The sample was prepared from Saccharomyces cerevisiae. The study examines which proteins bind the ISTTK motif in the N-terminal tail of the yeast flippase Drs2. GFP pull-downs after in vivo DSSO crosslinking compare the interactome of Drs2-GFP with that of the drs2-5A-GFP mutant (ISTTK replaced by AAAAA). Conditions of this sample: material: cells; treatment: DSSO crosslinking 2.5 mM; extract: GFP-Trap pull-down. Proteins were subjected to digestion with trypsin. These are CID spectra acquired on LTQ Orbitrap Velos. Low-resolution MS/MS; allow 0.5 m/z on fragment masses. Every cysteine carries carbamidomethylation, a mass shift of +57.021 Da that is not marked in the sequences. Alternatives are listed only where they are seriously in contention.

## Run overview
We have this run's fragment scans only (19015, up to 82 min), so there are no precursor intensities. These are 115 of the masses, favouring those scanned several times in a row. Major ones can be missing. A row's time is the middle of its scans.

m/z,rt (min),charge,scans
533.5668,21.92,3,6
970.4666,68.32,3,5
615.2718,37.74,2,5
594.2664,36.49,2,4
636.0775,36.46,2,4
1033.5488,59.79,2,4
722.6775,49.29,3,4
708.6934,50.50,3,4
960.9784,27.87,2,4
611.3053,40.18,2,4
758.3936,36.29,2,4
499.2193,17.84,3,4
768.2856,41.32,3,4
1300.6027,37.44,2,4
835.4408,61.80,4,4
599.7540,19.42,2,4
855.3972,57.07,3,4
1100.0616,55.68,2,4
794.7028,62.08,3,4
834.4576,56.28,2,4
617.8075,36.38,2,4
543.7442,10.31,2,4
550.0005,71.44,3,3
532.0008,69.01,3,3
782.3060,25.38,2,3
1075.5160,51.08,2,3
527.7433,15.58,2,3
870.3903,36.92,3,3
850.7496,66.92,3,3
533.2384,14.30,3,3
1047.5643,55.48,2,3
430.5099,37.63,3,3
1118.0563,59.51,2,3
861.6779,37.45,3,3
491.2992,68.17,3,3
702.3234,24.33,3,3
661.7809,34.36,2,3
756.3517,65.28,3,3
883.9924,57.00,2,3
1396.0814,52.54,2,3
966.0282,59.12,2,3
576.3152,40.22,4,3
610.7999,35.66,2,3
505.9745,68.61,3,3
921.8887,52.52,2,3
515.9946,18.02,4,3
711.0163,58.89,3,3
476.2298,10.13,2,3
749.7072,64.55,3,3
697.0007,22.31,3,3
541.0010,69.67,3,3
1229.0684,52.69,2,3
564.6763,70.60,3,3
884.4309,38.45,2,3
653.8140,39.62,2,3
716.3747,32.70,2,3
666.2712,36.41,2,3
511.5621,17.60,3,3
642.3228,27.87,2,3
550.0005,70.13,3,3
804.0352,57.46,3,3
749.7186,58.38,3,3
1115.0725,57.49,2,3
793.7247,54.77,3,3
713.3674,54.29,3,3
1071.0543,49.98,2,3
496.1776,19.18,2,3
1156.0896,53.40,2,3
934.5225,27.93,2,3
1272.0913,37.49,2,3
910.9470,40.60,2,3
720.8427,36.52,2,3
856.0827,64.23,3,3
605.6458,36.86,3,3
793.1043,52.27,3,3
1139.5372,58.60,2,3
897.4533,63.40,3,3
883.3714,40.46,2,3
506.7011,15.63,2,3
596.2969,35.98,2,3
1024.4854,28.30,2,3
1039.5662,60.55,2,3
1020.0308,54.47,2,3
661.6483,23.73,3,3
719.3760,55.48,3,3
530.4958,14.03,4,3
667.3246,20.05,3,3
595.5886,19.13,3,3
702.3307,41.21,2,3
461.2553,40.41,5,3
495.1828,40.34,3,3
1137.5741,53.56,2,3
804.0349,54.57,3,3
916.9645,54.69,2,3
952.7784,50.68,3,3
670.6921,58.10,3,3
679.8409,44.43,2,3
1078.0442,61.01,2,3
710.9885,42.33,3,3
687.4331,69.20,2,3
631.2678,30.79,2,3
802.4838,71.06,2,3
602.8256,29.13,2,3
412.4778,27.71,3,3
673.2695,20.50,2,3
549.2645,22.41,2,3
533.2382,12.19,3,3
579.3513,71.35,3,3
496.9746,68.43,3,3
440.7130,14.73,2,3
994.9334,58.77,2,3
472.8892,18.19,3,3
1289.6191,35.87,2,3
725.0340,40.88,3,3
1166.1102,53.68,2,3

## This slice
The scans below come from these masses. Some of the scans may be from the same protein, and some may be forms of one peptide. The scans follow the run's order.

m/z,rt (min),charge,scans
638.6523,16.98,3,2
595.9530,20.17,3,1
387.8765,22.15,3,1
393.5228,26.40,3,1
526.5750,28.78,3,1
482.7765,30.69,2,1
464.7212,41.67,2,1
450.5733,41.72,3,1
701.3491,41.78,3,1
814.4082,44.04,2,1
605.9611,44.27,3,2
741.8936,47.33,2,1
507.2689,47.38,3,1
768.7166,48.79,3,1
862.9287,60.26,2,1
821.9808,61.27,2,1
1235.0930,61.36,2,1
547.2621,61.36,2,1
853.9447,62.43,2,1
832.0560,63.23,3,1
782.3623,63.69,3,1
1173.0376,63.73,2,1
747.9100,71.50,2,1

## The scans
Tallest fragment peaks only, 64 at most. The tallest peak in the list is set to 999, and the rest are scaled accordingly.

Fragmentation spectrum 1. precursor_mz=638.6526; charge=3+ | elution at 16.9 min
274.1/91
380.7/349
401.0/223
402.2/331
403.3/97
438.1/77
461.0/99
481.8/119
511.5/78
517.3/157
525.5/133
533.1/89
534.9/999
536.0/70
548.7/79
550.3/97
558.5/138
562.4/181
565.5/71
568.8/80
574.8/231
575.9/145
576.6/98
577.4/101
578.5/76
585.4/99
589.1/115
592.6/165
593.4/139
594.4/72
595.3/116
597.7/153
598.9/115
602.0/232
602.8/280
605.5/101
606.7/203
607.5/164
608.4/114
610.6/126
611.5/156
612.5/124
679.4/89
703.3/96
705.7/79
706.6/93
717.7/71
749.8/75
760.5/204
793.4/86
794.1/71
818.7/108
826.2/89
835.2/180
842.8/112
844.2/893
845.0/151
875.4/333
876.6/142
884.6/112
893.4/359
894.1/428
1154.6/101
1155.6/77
Fragment matches:
844.2: y17^2
893.4: y18^2
380.7: y7^2
875.4: y8
402.2: y3
760.5: y7
606.7: b13^2
517.3: y4
876.6: y8 isotope
525.5: y10^2
481.8: y9^2
884.6: b18^2 or y18-18^2
1154.6: b12
403.3: y3 isotope
703.3: y6
706.6: y14^2
793.4: y16^2
1155.6: b12 isotope
749.8: y15^2
Interpretation: KVTSSTSSSSSN[+0.9840]GSVDVRK
Conf.: secure

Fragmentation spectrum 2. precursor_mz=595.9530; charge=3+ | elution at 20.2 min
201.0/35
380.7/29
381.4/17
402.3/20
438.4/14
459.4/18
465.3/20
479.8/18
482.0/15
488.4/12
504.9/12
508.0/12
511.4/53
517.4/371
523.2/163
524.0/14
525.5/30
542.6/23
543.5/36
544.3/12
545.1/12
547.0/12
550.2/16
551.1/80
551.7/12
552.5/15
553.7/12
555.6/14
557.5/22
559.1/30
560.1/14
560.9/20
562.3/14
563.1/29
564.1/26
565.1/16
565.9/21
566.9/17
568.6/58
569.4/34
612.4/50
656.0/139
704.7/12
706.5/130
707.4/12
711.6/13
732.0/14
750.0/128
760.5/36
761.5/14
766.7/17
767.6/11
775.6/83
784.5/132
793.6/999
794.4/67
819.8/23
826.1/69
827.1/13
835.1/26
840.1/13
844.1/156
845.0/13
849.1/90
Relative to scan 1, the neutral mass is about 128.10 Da lighter. The peaks in common include that scan's y4, y7, y7^2, y10^2, y14^2, y15^2, y16^2 and y17^2.
Fragment matches:
793.6: y16^2
517.4: y4
844.1: y17^2
656.0: y13^2
784.5: y16-18^2
706.5: y14^2
750.0: y15^2
612.4: y12^2
760.5: y7
201.0: b2
525.5: y10^2
380.7: y7^2
402.3: y3
761.5: y7 isotope
Interpretation: VTSSTSSSSSN[+0.9840]GSVDVRK
Conf.: probable

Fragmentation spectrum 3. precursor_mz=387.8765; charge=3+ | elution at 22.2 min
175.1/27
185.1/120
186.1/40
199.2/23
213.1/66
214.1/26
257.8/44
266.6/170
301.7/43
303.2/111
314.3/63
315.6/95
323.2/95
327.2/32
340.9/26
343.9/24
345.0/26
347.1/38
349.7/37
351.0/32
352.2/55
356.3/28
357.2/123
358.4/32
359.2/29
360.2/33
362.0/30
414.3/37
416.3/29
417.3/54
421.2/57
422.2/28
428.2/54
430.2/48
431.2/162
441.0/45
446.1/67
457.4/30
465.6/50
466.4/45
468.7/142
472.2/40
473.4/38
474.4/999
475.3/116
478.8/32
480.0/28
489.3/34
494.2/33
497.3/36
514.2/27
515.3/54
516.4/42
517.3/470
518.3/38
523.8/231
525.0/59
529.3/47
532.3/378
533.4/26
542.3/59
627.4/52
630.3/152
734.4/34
Fragment matches:
517.3: b5
532.3: y4
266.6: y4^2
431.2: y3
630.3: b6
357.2: b7-18^2
303.2: y2
315.6: b6^2
323.2: y5^2
446.1: b4
428.2: b4-18
518.3: b5 isotope
175.1: y1
514.2: y4-18
533.4: y4 isotope
Interpretation: RMASAITQQR
Conf.: secure

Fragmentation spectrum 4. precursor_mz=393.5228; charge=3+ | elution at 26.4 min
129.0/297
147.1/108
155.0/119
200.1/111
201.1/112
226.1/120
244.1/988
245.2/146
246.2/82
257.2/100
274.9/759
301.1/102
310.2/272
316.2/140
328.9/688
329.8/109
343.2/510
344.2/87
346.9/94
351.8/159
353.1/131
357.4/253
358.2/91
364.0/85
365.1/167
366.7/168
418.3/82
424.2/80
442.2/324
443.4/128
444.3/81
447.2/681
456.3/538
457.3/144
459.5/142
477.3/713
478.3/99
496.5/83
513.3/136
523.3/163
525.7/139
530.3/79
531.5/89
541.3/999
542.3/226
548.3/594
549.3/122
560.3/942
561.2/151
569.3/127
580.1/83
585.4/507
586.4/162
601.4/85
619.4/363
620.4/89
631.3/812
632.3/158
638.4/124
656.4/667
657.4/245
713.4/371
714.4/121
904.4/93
Fragment matches:
560.3: y5
619.4: b6
310.2: b6^2
351.8: b7-18^2
561.2: y5 isotope
459.5: y4 or b9^2
525.7: y10^2
147.1: y1
620.4: b6 isotope
Interpretation: ESGESETVVNK
Conf.: probable

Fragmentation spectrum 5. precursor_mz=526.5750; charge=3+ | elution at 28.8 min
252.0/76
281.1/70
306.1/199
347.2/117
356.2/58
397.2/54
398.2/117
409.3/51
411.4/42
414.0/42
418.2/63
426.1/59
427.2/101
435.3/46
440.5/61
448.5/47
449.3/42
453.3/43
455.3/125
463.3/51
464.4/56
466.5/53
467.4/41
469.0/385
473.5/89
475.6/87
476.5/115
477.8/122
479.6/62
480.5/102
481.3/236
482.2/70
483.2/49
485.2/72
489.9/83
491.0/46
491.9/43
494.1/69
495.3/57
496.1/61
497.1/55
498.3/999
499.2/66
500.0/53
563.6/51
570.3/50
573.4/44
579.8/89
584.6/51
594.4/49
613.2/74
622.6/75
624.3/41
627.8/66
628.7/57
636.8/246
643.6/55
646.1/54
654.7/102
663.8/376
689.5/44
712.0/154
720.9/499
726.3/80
Fragment matches:
720.9: y12^2
469.0: b12^3 or y7-18^2
663.8: y11^2
636.8: b11^2
481.3: a5 or y12^3
306.1: y2
712.0: y12-18^2
455.3: b8^2
477.8: y7^2
489.9: b9-18^2
252.0: b2
624.3: b6
Interpretation: HNTVGDRESFEMR
Conf.: secure

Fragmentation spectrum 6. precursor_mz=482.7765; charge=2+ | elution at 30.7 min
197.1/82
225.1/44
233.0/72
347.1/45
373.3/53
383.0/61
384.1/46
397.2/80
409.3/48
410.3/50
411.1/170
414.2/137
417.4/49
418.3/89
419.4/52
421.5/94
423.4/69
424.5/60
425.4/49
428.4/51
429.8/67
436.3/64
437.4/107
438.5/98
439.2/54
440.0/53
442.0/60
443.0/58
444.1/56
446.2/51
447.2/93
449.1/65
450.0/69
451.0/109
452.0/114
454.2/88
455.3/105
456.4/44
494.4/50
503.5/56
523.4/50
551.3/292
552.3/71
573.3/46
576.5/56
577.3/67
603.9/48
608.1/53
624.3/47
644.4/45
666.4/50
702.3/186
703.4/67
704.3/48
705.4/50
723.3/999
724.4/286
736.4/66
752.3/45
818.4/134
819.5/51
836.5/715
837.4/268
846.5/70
Fragment matches:
723.3: y6
836.5: y7
551.3: b5-17
724.4: y6 isotope
837.4: y7 isotope
818.4: b7
455.3: b4
397.2: y3
552.3: b5-17 isotope
705.4: y6-18
624.3: y5
456.4: b4 isotope
225.1: b2-17
Interpretation: QLVNIYSK
Conf.: secure

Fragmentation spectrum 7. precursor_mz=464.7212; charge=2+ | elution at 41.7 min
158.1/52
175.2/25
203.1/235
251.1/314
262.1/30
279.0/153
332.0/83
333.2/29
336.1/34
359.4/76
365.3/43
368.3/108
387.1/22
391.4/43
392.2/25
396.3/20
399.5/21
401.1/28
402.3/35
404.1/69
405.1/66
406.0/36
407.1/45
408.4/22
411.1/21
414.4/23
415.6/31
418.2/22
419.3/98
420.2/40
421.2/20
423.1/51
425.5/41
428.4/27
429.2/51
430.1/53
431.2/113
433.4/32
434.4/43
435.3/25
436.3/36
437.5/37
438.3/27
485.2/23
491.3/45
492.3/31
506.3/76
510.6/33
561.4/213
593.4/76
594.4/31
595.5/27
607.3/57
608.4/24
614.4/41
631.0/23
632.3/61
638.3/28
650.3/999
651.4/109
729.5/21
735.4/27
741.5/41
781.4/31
Fragment matches:
650.3: y6
251.1: a2
279.0: b2
651.4: y6 isotope
419.3: y3
593.4: y5
506.3: y4
632.3: y6-18
607.3: b6
423.1: b4
336.1: b3
781.4: y7
594.4: y5 isotope
175.2: y1
608.4: b6 isotope
Interpretation: FMGSSPFR
Conf.: secure

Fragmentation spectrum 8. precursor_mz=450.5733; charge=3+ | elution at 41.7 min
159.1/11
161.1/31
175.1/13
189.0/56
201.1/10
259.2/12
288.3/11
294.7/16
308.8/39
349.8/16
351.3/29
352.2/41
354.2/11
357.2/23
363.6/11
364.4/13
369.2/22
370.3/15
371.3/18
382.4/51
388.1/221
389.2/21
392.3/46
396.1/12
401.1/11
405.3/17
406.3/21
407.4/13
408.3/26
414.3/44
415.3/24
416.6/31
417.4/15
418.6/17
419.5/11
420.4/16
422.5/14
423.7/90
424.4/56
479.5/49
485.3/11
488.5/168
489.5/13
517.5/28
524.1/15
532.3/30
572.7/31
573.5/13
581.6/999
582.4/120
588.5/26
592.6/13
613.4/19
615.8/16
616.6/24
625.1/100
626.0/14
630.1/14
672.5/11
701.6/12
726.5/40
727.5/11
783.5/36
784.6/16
Fragment matches:
581.6: y9^2
388.1: y9^3
488.5: y8^2
625.1: y10^2
423.7: y7^2
189.0: b2
308.8: y5^2
161.1: a2
416.6: y3
517.5: y4
408.3: b7-18^2
588.5: b10^2
616.6: y5
357.2: b3-18
Interpretation: TSWETEVTLKR
Conf.: secure

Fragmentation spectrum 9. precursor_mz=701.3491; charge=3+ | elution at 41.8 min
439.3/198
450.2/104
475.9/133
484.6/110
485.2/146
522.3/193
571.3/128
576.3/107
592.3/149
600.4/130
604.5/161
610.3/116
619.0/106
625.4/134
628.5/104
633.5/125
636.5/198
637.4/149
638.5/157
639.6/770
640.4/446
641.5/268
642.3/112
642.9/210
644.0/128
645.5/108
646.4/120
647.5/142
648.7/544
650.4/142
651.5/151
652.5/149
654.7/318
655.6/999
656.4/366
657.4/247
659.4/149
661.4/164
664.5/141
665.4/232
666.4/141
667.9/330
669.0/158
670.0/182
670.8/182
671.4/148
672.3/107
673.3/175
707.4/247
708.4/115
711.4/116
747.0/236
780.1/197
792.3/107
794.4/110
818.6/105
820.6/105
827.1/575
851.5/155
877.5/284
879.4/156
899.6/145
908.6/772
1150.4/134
Fragment matches:
908.6: y17^2
827.1: y16^2
648.7: y18^3
667.9: y19^3
654.7: y13^2
877.5: y8
707.4: y6
747.0: y15^2
522.3: y4
604.5: y12^2 or b12-18^2
592.3: b5-18
650.4: y5
711.4: y14^2
610.3: b5
708.4: y6 isotope
794.4: b7
820.6: y7
450.2: b4
Interpretation: TGKYCAITGASDGIGKEFAR
Conf.: secure

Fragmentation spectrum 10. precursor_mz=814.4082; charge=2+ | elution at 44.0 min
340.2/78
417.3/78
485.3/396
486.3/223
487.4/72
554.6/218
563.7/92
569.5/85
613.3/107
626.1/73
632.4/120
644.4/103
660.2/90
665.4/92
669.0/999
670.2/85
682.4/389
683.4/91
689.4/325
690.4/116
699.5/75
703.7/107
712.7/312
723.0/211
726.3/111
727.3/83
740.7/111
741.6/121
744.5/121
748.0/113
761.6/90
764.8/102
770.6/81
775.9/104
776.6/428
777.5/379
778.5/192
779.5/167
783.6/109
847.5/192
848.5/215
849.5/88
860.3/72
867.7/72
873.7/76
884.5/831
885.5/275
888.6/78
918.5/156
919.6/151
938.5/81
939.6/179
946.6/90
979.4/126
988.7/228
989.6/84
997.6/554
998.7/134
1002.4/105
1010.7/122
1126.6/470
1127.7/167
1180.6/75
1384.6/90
Fragment matches:
669.0: y11^2
884.5: y7
997.6: y8
1126.6: y9
682.4: y5
712.7: y12^2
885.5: y7 isotope
1127.7: y9 isotope
918.5: a9
998.7: y8 isotope
744.5: b7
613.3: b6-18
665.4: y5-17
683.4: y5 isotope
946.6: b9
417.3: y3
Interpretation: FGSPIELSDQHIER
Conf.: secure

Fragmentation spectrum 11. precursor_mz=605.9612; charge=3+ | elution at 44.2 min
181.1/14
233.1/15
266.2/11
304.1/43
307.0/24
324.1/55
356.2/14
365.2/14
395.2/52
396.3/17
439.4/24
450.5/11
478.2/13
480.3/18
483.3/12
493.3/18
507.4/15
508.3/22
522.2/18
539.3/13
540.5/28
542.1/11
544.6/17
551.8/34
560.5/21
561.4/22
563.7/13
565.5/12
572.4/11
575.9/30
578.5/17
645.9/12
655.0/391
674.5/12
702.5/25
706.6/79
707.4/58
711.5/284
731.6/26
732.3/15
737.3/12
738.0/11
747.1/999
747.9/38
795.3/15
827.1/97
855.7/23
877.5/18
Against scan 9, this peptide measures about 286.16 Da lighter. Recurring here: scan 9's y13^2, y14^2, y15^2 and y16^2. Shifted by that mass: scan 9's b5 to 324.1 (b2 here), b7 to 508.3 (b4 here).
Fragment matches:
747.1: y15^2
655.0: y13^2
711.5: y14^2
827.1: y16^2
324.1: b2
395.2: b3
575.9: y11^2
540.5: y10^2
702.5: y14-18^2
439.4: y8^2
508.3: b4
396.3: b3 isotope
Interpretation: YCAITGASDGIGKEFAR
Conf.: secure

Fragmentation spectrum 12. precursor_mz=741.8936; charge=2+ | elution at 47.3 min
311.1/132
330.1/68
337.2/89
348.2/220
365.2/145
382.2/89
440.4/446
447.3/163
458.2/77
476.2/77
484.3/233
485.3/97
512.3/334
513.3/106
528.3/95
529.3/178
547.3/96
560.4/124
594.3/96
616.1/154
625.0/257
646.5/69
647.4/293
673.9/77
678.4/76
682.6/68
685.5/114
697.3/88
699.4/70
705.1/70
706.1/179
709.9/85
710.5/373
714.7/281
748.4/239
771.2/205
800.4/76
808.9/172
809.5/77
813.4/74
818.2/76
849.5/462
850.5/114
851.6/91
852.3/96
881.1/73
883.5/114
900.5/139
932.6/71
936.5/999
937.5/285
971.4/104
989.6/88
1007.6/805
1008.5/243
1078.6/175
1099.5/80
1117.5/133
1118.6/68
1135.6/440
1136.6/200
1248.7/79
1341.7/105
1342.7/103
Fragment matches:
936.5: y9
1007.6: y10
849.5: y8
1135.6: y12
647.4: y6
937.5: y9 isotope
625.0: y13^2
1008.5: y10 isotope
748.4: y7
348.2: y3 or b3
1136.6: y12 isotope
529.3: b6-18
1078.6: y11
447.3: y4
1117.5: b12-18 or y12-18
560.4: y5
850.5: y8 isotope
547.3: b6
1248.7: y13
476.2: b5
458.2: b5-18
Interpretation: FSLGAASTTSLVNSK
Conf.: secure

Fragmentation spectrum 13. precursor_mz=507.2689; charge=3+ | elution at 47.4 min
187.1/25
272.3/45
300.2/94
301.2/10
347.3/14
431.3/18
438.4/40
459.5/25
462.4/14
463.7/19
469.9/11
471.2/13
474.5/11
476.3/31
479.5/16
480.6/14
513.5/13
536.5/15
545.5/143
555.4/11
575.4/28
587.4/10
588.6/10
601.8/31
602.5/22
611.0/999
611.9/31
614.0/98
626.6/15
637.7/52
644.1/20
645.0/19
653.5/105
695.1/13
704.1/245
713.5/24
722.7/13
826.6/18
Fragment matches:
611.0: y11^2
704.1: y12^2
545.5: y10^2
300.2: b2
272.3: a2
438.4: y8^2
476.3: y4
575.4: y5
Interpretation: IWMLTGDKVETAR
Conf.: secure

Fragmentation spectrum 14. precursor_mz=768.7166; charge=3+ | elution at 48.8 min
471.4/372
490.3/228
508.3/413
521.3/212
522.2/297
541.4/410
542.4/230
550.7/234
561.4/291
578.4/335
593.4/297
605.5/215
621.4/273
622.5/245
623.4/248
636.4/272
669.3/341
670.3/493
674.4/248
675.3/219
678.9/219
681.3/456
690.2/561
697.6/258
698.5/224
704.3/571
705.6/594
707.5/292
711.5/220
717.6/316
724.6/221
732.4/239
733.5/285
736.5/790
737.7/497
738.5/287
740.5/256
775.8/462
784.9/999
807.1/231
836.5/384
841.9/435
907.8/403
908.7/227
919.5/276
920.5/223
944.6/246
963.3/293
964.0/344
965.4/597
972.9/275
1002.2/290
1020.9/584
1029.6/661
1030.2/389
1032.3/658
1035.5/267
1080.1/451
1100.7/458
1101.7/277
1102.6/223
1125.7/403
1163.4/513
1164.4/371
Fragment matches: nothing assigned
Interpretation: no reliable match

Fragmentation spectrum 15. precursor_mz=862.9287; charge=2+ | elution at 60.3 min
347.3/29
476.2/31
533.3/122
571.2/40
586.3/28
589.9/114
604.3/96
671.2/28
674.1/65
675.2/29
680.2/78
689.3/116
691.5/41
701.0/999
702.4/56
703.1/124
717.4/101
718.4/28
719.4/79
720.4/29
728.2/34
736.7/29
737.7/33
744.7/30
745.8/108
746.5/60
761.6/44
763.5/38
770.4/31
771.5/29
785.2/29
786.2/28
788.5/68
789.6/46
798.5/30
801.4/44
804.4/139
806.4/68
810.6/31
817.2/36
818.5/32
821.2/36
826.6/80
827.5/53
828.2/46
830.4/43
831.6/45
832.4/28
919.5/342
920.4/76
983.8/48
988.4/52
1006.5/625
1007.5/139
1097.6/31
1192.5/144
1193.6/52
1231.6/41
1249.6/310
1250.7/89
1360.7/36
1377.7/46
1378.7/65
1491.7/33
Fragment matches:
1006.5: y10
919.5: y9
1249.6: y12
1192.5: b11 or y11
804.4: y8
1007.5: y10 isotope
533.3: b5 or y5
689.3: y13^2
745.8: y14^2
717.4: y7
604.3: y6
1250.7: y12 isotope
719.4: b6
920.4: y9 isotope
788.5: b7-18
806.4: b7
1378.7: b13
702.4: b6-17
988.4: y10-18
1377.7: y13
1491.7: b14
347.3: y3
720.4: b6 isotope
718.4: y7 isotope
586.3: y6-18
Interpretation: SFLQGWSN[+0.9840]SLAGELSK
Conf.: secure

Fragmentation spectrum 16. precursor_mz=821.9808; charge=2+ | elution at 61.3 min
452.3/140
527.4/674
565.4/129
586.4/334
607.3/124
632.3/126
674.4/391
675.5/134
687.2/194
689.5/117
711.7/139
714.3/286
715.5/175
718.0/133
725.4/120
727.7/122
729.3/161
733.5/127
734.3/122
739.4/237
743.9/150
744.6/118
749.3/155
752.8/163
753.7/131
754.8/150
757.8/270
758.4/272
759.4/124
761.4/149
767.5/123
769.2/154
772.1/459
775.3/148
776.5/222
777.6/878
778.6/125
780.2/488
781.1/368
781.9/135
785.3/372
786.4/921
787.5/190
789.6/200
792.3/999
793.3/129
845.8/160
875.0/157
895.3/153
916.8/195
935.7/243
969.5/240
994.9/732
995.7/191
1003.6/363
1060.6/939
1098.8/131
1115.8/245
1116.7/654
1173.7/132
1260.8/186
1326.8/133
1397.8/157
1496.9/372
Fragment matches:
1060.6: y10
527.4: y5
1116.7: b11
674.4: y6
1496.9: b15
1003.6: y9
969.5: b10
1260.8: y12
1397.8: b14
452.3: b5-18
675.5: y6 isotope
1326.8: b13
1173.7: y11
565.4: b6-18
Interpretation: GIVLSLGSNQFPLAVK
Conf.: secure

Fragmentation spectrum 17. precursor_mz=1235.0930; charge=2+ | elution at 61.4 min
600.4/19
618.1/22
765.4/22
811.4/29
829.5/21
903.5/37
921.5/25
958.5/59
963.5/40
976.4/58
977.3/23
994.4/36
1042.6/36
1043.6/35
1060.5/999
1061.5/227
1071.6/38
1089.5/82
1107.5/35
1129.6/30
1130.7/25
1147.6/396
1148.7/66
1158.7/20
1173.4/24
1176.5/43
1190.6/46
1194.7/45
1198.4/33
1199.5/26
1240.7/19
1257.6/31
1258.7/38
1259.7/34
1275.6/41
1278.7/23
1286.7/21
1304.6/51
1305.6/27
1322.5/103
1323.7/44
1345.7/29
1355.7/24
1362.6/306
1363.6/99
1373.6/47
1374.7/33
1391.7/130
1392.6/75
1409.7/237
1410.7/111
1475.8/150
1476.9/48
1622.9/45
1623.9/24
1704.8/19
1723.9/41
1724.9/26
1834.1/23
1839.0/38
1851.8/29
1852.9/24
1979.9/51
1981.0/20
Fragment matches:
1060.5: y9
1147.6: y10
1362.6: y12
1409.7: b13
1061.5: y9 isotope
1475.8: y13
1391.7: b13-18
1410.7: b13 isotope
1322.5: b12
1363.6: y12 isotope
1089.5: b10-18
1148.7: y10 isotope
1979.9: b18
1304.6: b12-18
1476.9: y13 isotope
1622.9: y14
1194.7: b11
1323.7: b12 isotope
1176.5: b11-18
1275.6: y11
1723.9: y15
963.5: y8
1258.7: y11-17
1042.6: y9-18
994.4: b9
1107.5: b10
1259.7: y11-17 isotope
1257.6: y11-18
1129.6: y10-18
1345.7: y12-17
1851.8: b17
1724.9: y15 isotope
1130.7: y10-18 isotope
1852.9: b17 isotope
1623.9: y14 isotope
765.4: y6
829.5: b8-18
1981.0: b18 isotope
1704.8: b16
Interpretation: SVSDELDTFLSQSPPTFQQQSK
Conf.: secure

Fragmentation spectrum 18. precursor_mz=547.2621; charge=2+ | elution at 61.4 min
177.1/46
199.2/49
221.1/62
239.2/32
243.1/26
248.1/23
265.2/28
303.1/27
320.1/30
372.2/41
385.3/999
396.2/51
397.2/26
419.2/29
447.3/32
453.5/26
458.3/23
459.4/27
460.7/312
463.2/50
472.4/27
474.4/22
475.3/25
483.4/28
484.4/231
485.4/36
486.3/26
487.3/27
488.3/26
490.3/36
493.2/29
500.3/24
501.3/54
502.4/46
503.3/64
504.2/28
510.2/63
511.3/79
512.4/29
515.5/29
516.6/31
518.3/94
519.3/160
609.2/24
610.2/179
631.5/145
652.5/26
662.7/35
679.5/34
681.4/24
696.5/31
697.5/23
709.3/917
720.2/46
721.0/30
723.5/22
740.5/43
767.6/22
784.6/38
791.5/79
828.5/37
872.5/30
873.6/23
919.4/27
Fragment matches:
385.3: y3
709.3: b5
460.7: y7^2
484.4: y4
610.2: b4
631.5: y5
791.5: y6
463.2: b3
485.4: y4 isotope
919.4: b7
303.1: b2
Interpretation: [+42.0106]-MECFVPLR
Conf.: secure

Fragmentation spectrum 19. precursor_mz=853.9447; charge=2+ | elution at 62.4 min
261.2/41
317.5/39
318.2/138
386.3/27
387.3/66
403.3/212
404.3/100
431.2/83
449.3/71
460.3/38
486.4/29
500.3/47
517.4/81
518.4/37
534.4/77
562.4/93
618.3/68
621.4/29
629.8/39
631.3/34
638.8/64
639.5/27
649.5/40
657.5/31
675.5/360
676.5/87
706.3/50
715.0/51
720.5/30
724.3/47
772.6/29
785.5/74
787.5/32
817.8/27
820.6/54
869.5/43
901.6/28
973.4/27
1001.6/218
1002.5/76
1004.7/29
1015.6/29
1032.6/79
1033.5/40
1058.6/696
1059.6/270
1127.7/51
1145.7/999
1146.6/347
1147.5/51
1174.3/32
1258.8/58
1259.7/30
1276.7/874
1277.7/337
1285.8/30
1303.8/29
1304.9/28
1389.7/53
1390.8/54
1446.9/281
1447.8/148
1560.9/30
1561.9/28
Fragment matches:
1145.7: y11
1276.7: y12
1058.6: y10
675.5: y7
1146.6: y11 isotope
1277.7: y12 isotope
1446.9: y14
1059.6: y10 isotope
1001.6: y9
403.3: a4
1447.8: b14
318.2: b3
404.3: y4
562.4: b5
676.5: y7 isotope
431.2: b4
517.4: y5
1032.6: b9
534.4: a5
1002.5: y9 isotope
387.3: y4-17
1258.8: y12-18
820.6: y8-18
1390.8: b13
1389.7: y13
1127.7: y11-18
500.3: y5-17
869.5: b8
261.2: b2
649.5: b6
1033.5: b9 isotope
518.4: y5 isotope
631.3: b6-18
657.5: y7-18
1560.9: b15
1285.8: b12-18
1303.8: b12
1015.6: b9-17
621.4: a6
1304.9: b12 isotope
1561.9: b15 isotope
386.3: y4-18
Interpretation: FIGIMSGYYGTLSGLK
Conf.: secure

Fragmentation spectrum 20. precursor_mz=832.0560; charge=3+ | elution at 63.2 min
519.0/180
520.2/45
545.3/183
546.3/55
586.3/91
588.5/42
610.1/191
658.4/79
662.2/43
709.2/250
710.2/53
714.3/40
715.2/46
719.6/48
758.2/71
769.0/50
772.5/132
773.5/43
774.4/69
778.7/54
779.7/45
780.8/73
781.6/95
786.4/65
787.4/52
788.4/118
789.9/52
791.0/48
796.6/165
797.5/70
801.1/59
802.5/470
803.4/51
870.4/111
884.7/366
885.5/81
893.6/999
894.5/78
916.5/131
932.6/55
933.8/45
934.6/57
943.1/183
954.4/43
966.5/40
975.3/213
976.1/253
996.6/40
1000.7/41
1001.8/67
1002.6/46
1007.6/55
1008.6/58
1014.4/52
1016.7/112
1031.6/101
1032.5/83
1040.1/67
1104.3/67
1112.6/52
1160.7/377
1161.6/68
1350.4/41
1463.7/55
Fragment matches:
893.6: y15^2
1160.7: b19^2
884.7: y15-18^2
709.2: b5
975.3: b16^2
610.1: b4
545.3: y4
943.1: y16^2
772.5: y6
916.5: y8
788.4: y13^2
1016.7: y17^2
1031.6: y9
1032.5: y9 isotope
658.4: y5
1040.1: b17^2
546.3: y4 isotope
1463.7: b11
710.2: b5 isotope
1014.4: y9-17
789.9: b12^2
773.5: y6 isotope
Interpretation: [+42.0106]-MECFVPLRCDLDGSNIEQLR
Conf.: secure

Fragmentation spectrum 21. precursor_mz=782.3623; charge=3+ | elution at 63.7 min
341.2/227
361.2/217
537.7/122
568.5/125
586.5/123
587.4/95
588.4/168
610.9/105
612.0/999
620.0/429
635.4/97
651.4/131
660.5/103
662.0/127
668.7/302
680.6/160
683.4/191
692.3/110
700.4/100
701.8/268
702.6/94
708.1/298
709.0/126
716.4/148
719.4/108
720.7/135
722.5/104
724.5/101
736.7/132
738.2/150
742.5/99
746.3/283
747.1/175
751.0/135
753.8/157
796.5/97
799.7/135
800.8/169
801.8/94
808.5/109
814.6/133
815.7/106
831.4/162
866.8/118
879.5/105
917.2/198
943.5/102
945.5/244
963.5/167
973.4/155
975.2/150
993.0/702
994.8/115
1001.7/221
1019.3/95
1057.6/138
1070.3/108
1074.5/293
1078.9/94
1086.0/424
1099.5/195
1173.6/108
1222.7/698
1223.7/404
Fragment matches:
993.0: b17^2
1086.0: b18^2
1074.5: y8
701.8: y11^2
945.5: y7
361.2: y2
588.4: y4
831.4: y6
651.4: y10^2
537.7: y8^2
1173.6: y9
879.5: b15^2
943.5: b8
Interpretation: TSTIDDYFTQVENNENLWR
Conf.: secure

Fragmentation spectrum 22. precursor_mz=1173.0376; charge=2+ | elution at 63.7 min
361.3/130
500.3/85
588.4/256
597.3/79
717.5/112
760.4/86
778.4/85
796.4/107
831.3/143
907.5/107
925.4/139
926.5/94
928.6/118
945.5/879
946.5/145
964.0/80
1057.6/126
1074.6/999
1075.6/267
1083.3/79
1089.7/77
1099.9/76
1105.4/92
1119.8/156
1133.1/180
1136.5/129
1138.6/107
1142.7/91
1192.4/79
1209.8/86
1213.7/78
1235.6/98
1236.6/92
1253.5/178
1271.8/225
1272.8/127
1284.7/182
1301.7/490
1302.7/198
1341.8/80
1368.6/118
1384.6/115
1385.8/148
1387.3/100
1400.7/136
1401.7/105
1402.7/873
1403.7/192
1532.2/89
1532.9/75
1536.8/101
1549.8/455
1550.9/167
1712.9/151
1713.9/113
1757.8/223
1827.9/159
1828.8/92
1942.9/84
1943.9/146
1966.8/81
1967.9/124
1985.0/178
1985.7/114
The same neutral mass as scan 21, in a different charge state and at about the same time. Recurring here: that scan's y2, y4, y7 and y8.
Fragment matches:
1074.6: y8
945.5: y7
1402.7: y11
1301.7: y10
1549.8: y12
1075.6: y8 isotope
588.4: y4
1271.8: b11
1757.8: b15
1302.7: y10 isotope
1403.7: y11 isotope
1284.7: y10-17
1985.0: b17
1550.9: y12 isotope
1827.9: y14
1712.9: y13
1385.8: y11-17
946.5: y7 isotope
925.4: b8-18
1400.7: b12
361.3: y2
1272.8: b11 isotope
1057.6: y8-17
1967.9: b17-17
1713.9: y13 isotope
717.5: y5
796.4: b7
1401.7: b12 isotope
926.5: b8-18 isotope
1828.8: y14 isotope
500.3: b5-18
778.4: b7-18
1942.9: y15
1532.9: y12-17
Interpretation: TSTIDDYFTQVENNENLWR
Conf.: secure

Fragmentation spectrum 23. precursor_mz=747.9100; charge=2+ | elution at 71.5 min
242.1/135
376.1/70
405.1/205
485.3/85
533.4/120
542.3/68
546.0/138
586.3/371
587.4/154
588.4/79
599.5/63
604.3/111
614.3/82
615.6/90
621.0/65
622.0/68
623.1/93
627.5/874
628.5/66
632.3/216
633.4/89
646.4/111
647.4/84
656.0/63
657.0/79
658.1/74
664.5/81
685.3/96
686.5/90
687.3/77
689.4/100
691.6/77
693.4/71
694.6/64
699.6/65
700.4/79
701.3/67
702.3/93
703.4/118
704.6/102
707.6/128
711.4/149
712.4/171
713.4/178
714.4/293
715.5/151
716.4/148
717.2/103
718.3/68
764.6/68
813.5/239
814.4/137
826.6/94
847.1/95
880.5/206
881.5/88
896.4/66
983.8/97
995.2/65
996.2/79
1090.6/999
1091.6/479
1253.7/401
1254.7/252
Fragment matches:
1090.6: y9
627.5: y10^2
1091.6: y9 isotope
1253.7: y10
1254.7: y10 isotope
880.5: y7
405.1: b3
546.0: y9^2
242.1: b2
533.4: y4
646.4: y5
881.5: y7 isotope
485.3: b4-17
691.6: y11^2
Interpretation: LQYPIFSLLNMR
Conf.: secure

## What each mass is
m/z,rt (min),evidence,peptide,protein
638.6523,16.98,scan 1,KVTSSTSSSSSN[+0.9840]GSVDVRK,PEP8
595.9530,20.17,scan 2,VTSSTSSSSSN[+0.9840]GSVDVRK,PEP8
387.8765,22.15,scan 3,RMASAITQQR,SNF1
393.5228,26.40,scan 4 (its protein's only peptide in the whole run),ESGESETVVNK,IML1 (rests on one peptide)
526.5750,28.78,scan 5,HNTVGDRESFEMR,NEO1
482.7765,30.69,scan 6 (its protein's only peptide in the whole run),QLVNIYSK,Transposase IS4-like domain-containing protein (A7A2F1) (rests on one peptide)
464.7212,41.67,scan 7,FMGSSPFR,EMP46
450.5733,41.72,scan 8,TSWETEVTLKR,TRS65
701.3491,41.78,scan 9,TGKYCAITGASDGIGKEFAR,IFA38
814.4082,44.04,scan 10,FGSPIELSDQHIER,NEO1
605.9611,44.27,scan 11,YCAITGASDGIGKEFAR,IFA38
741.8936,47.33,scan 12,FSLGAASTTSLVNSK,TRS65
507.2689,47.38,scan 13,IWMLTGDKVETAR,NEO1
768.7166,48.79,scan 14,not assigned,-
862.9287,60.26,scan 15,SFLQGWSN[+0.9840]SLAGELSK,IFA38
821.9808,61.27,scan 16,GIVLSLGSNQFPLAVK,MNN1
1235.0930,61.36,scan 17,SVSDELDTFLSQSPPTFQQQSK,SNF1
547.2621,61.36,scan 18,[+42.0106]-MECFVPLR,TRS65
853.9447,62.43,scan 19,FIGIMSGYYGTLSGLK,TRS65
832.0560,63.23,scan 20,[+42.0106]-MECFVPLRCDLDGSNIEQLR,TRS65
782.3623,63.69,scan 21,TSTIDDYFTQVENNENLWR,TRS65
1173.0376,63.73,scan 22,TSTIDDYFTQVENNENLWR,TRS65
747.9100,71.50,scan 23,LQYPIFSLLNMR,TRS65

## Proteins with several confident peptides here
- Scans 1 and 2: 2 peptides of Carboxypeptidase Y-deficient protein 8 (PEP8, P40335). These scans cover residues 93-111 of its 379 residues.
- Scans 3 and 17: 2 peptides of Carbon catabolite-derepressing protein kinase (SNF1, P06782). These scans cover residues 401-422 and 440-449 of its 633 residues.
- Scans 5, 10 and 13: 3 peptides of Phospholipid-transporting ATPase NEO1 (NEO1, P40527). These scans cover residues 56-68, 142-155 and 770-782 of its 1151 residues.
- Scans 8, 12, 18, 19, 20, 21, 22 and 23: 7 peptides of Trafficking protein particle complex II-specific subunit 65 (TRS65, P32893). These scans cover residues 1-20, 68-86, 205-216, 333-343, 392-406 and 524-539 of its 560 residues.
- Scans 9, 11 and 15: 3 peptides of Very-long-chain 3-oxoacyl-CoA reductase (IFA38, P38286). These scans cover residues 61-80 and 228-243 of its 347 residues.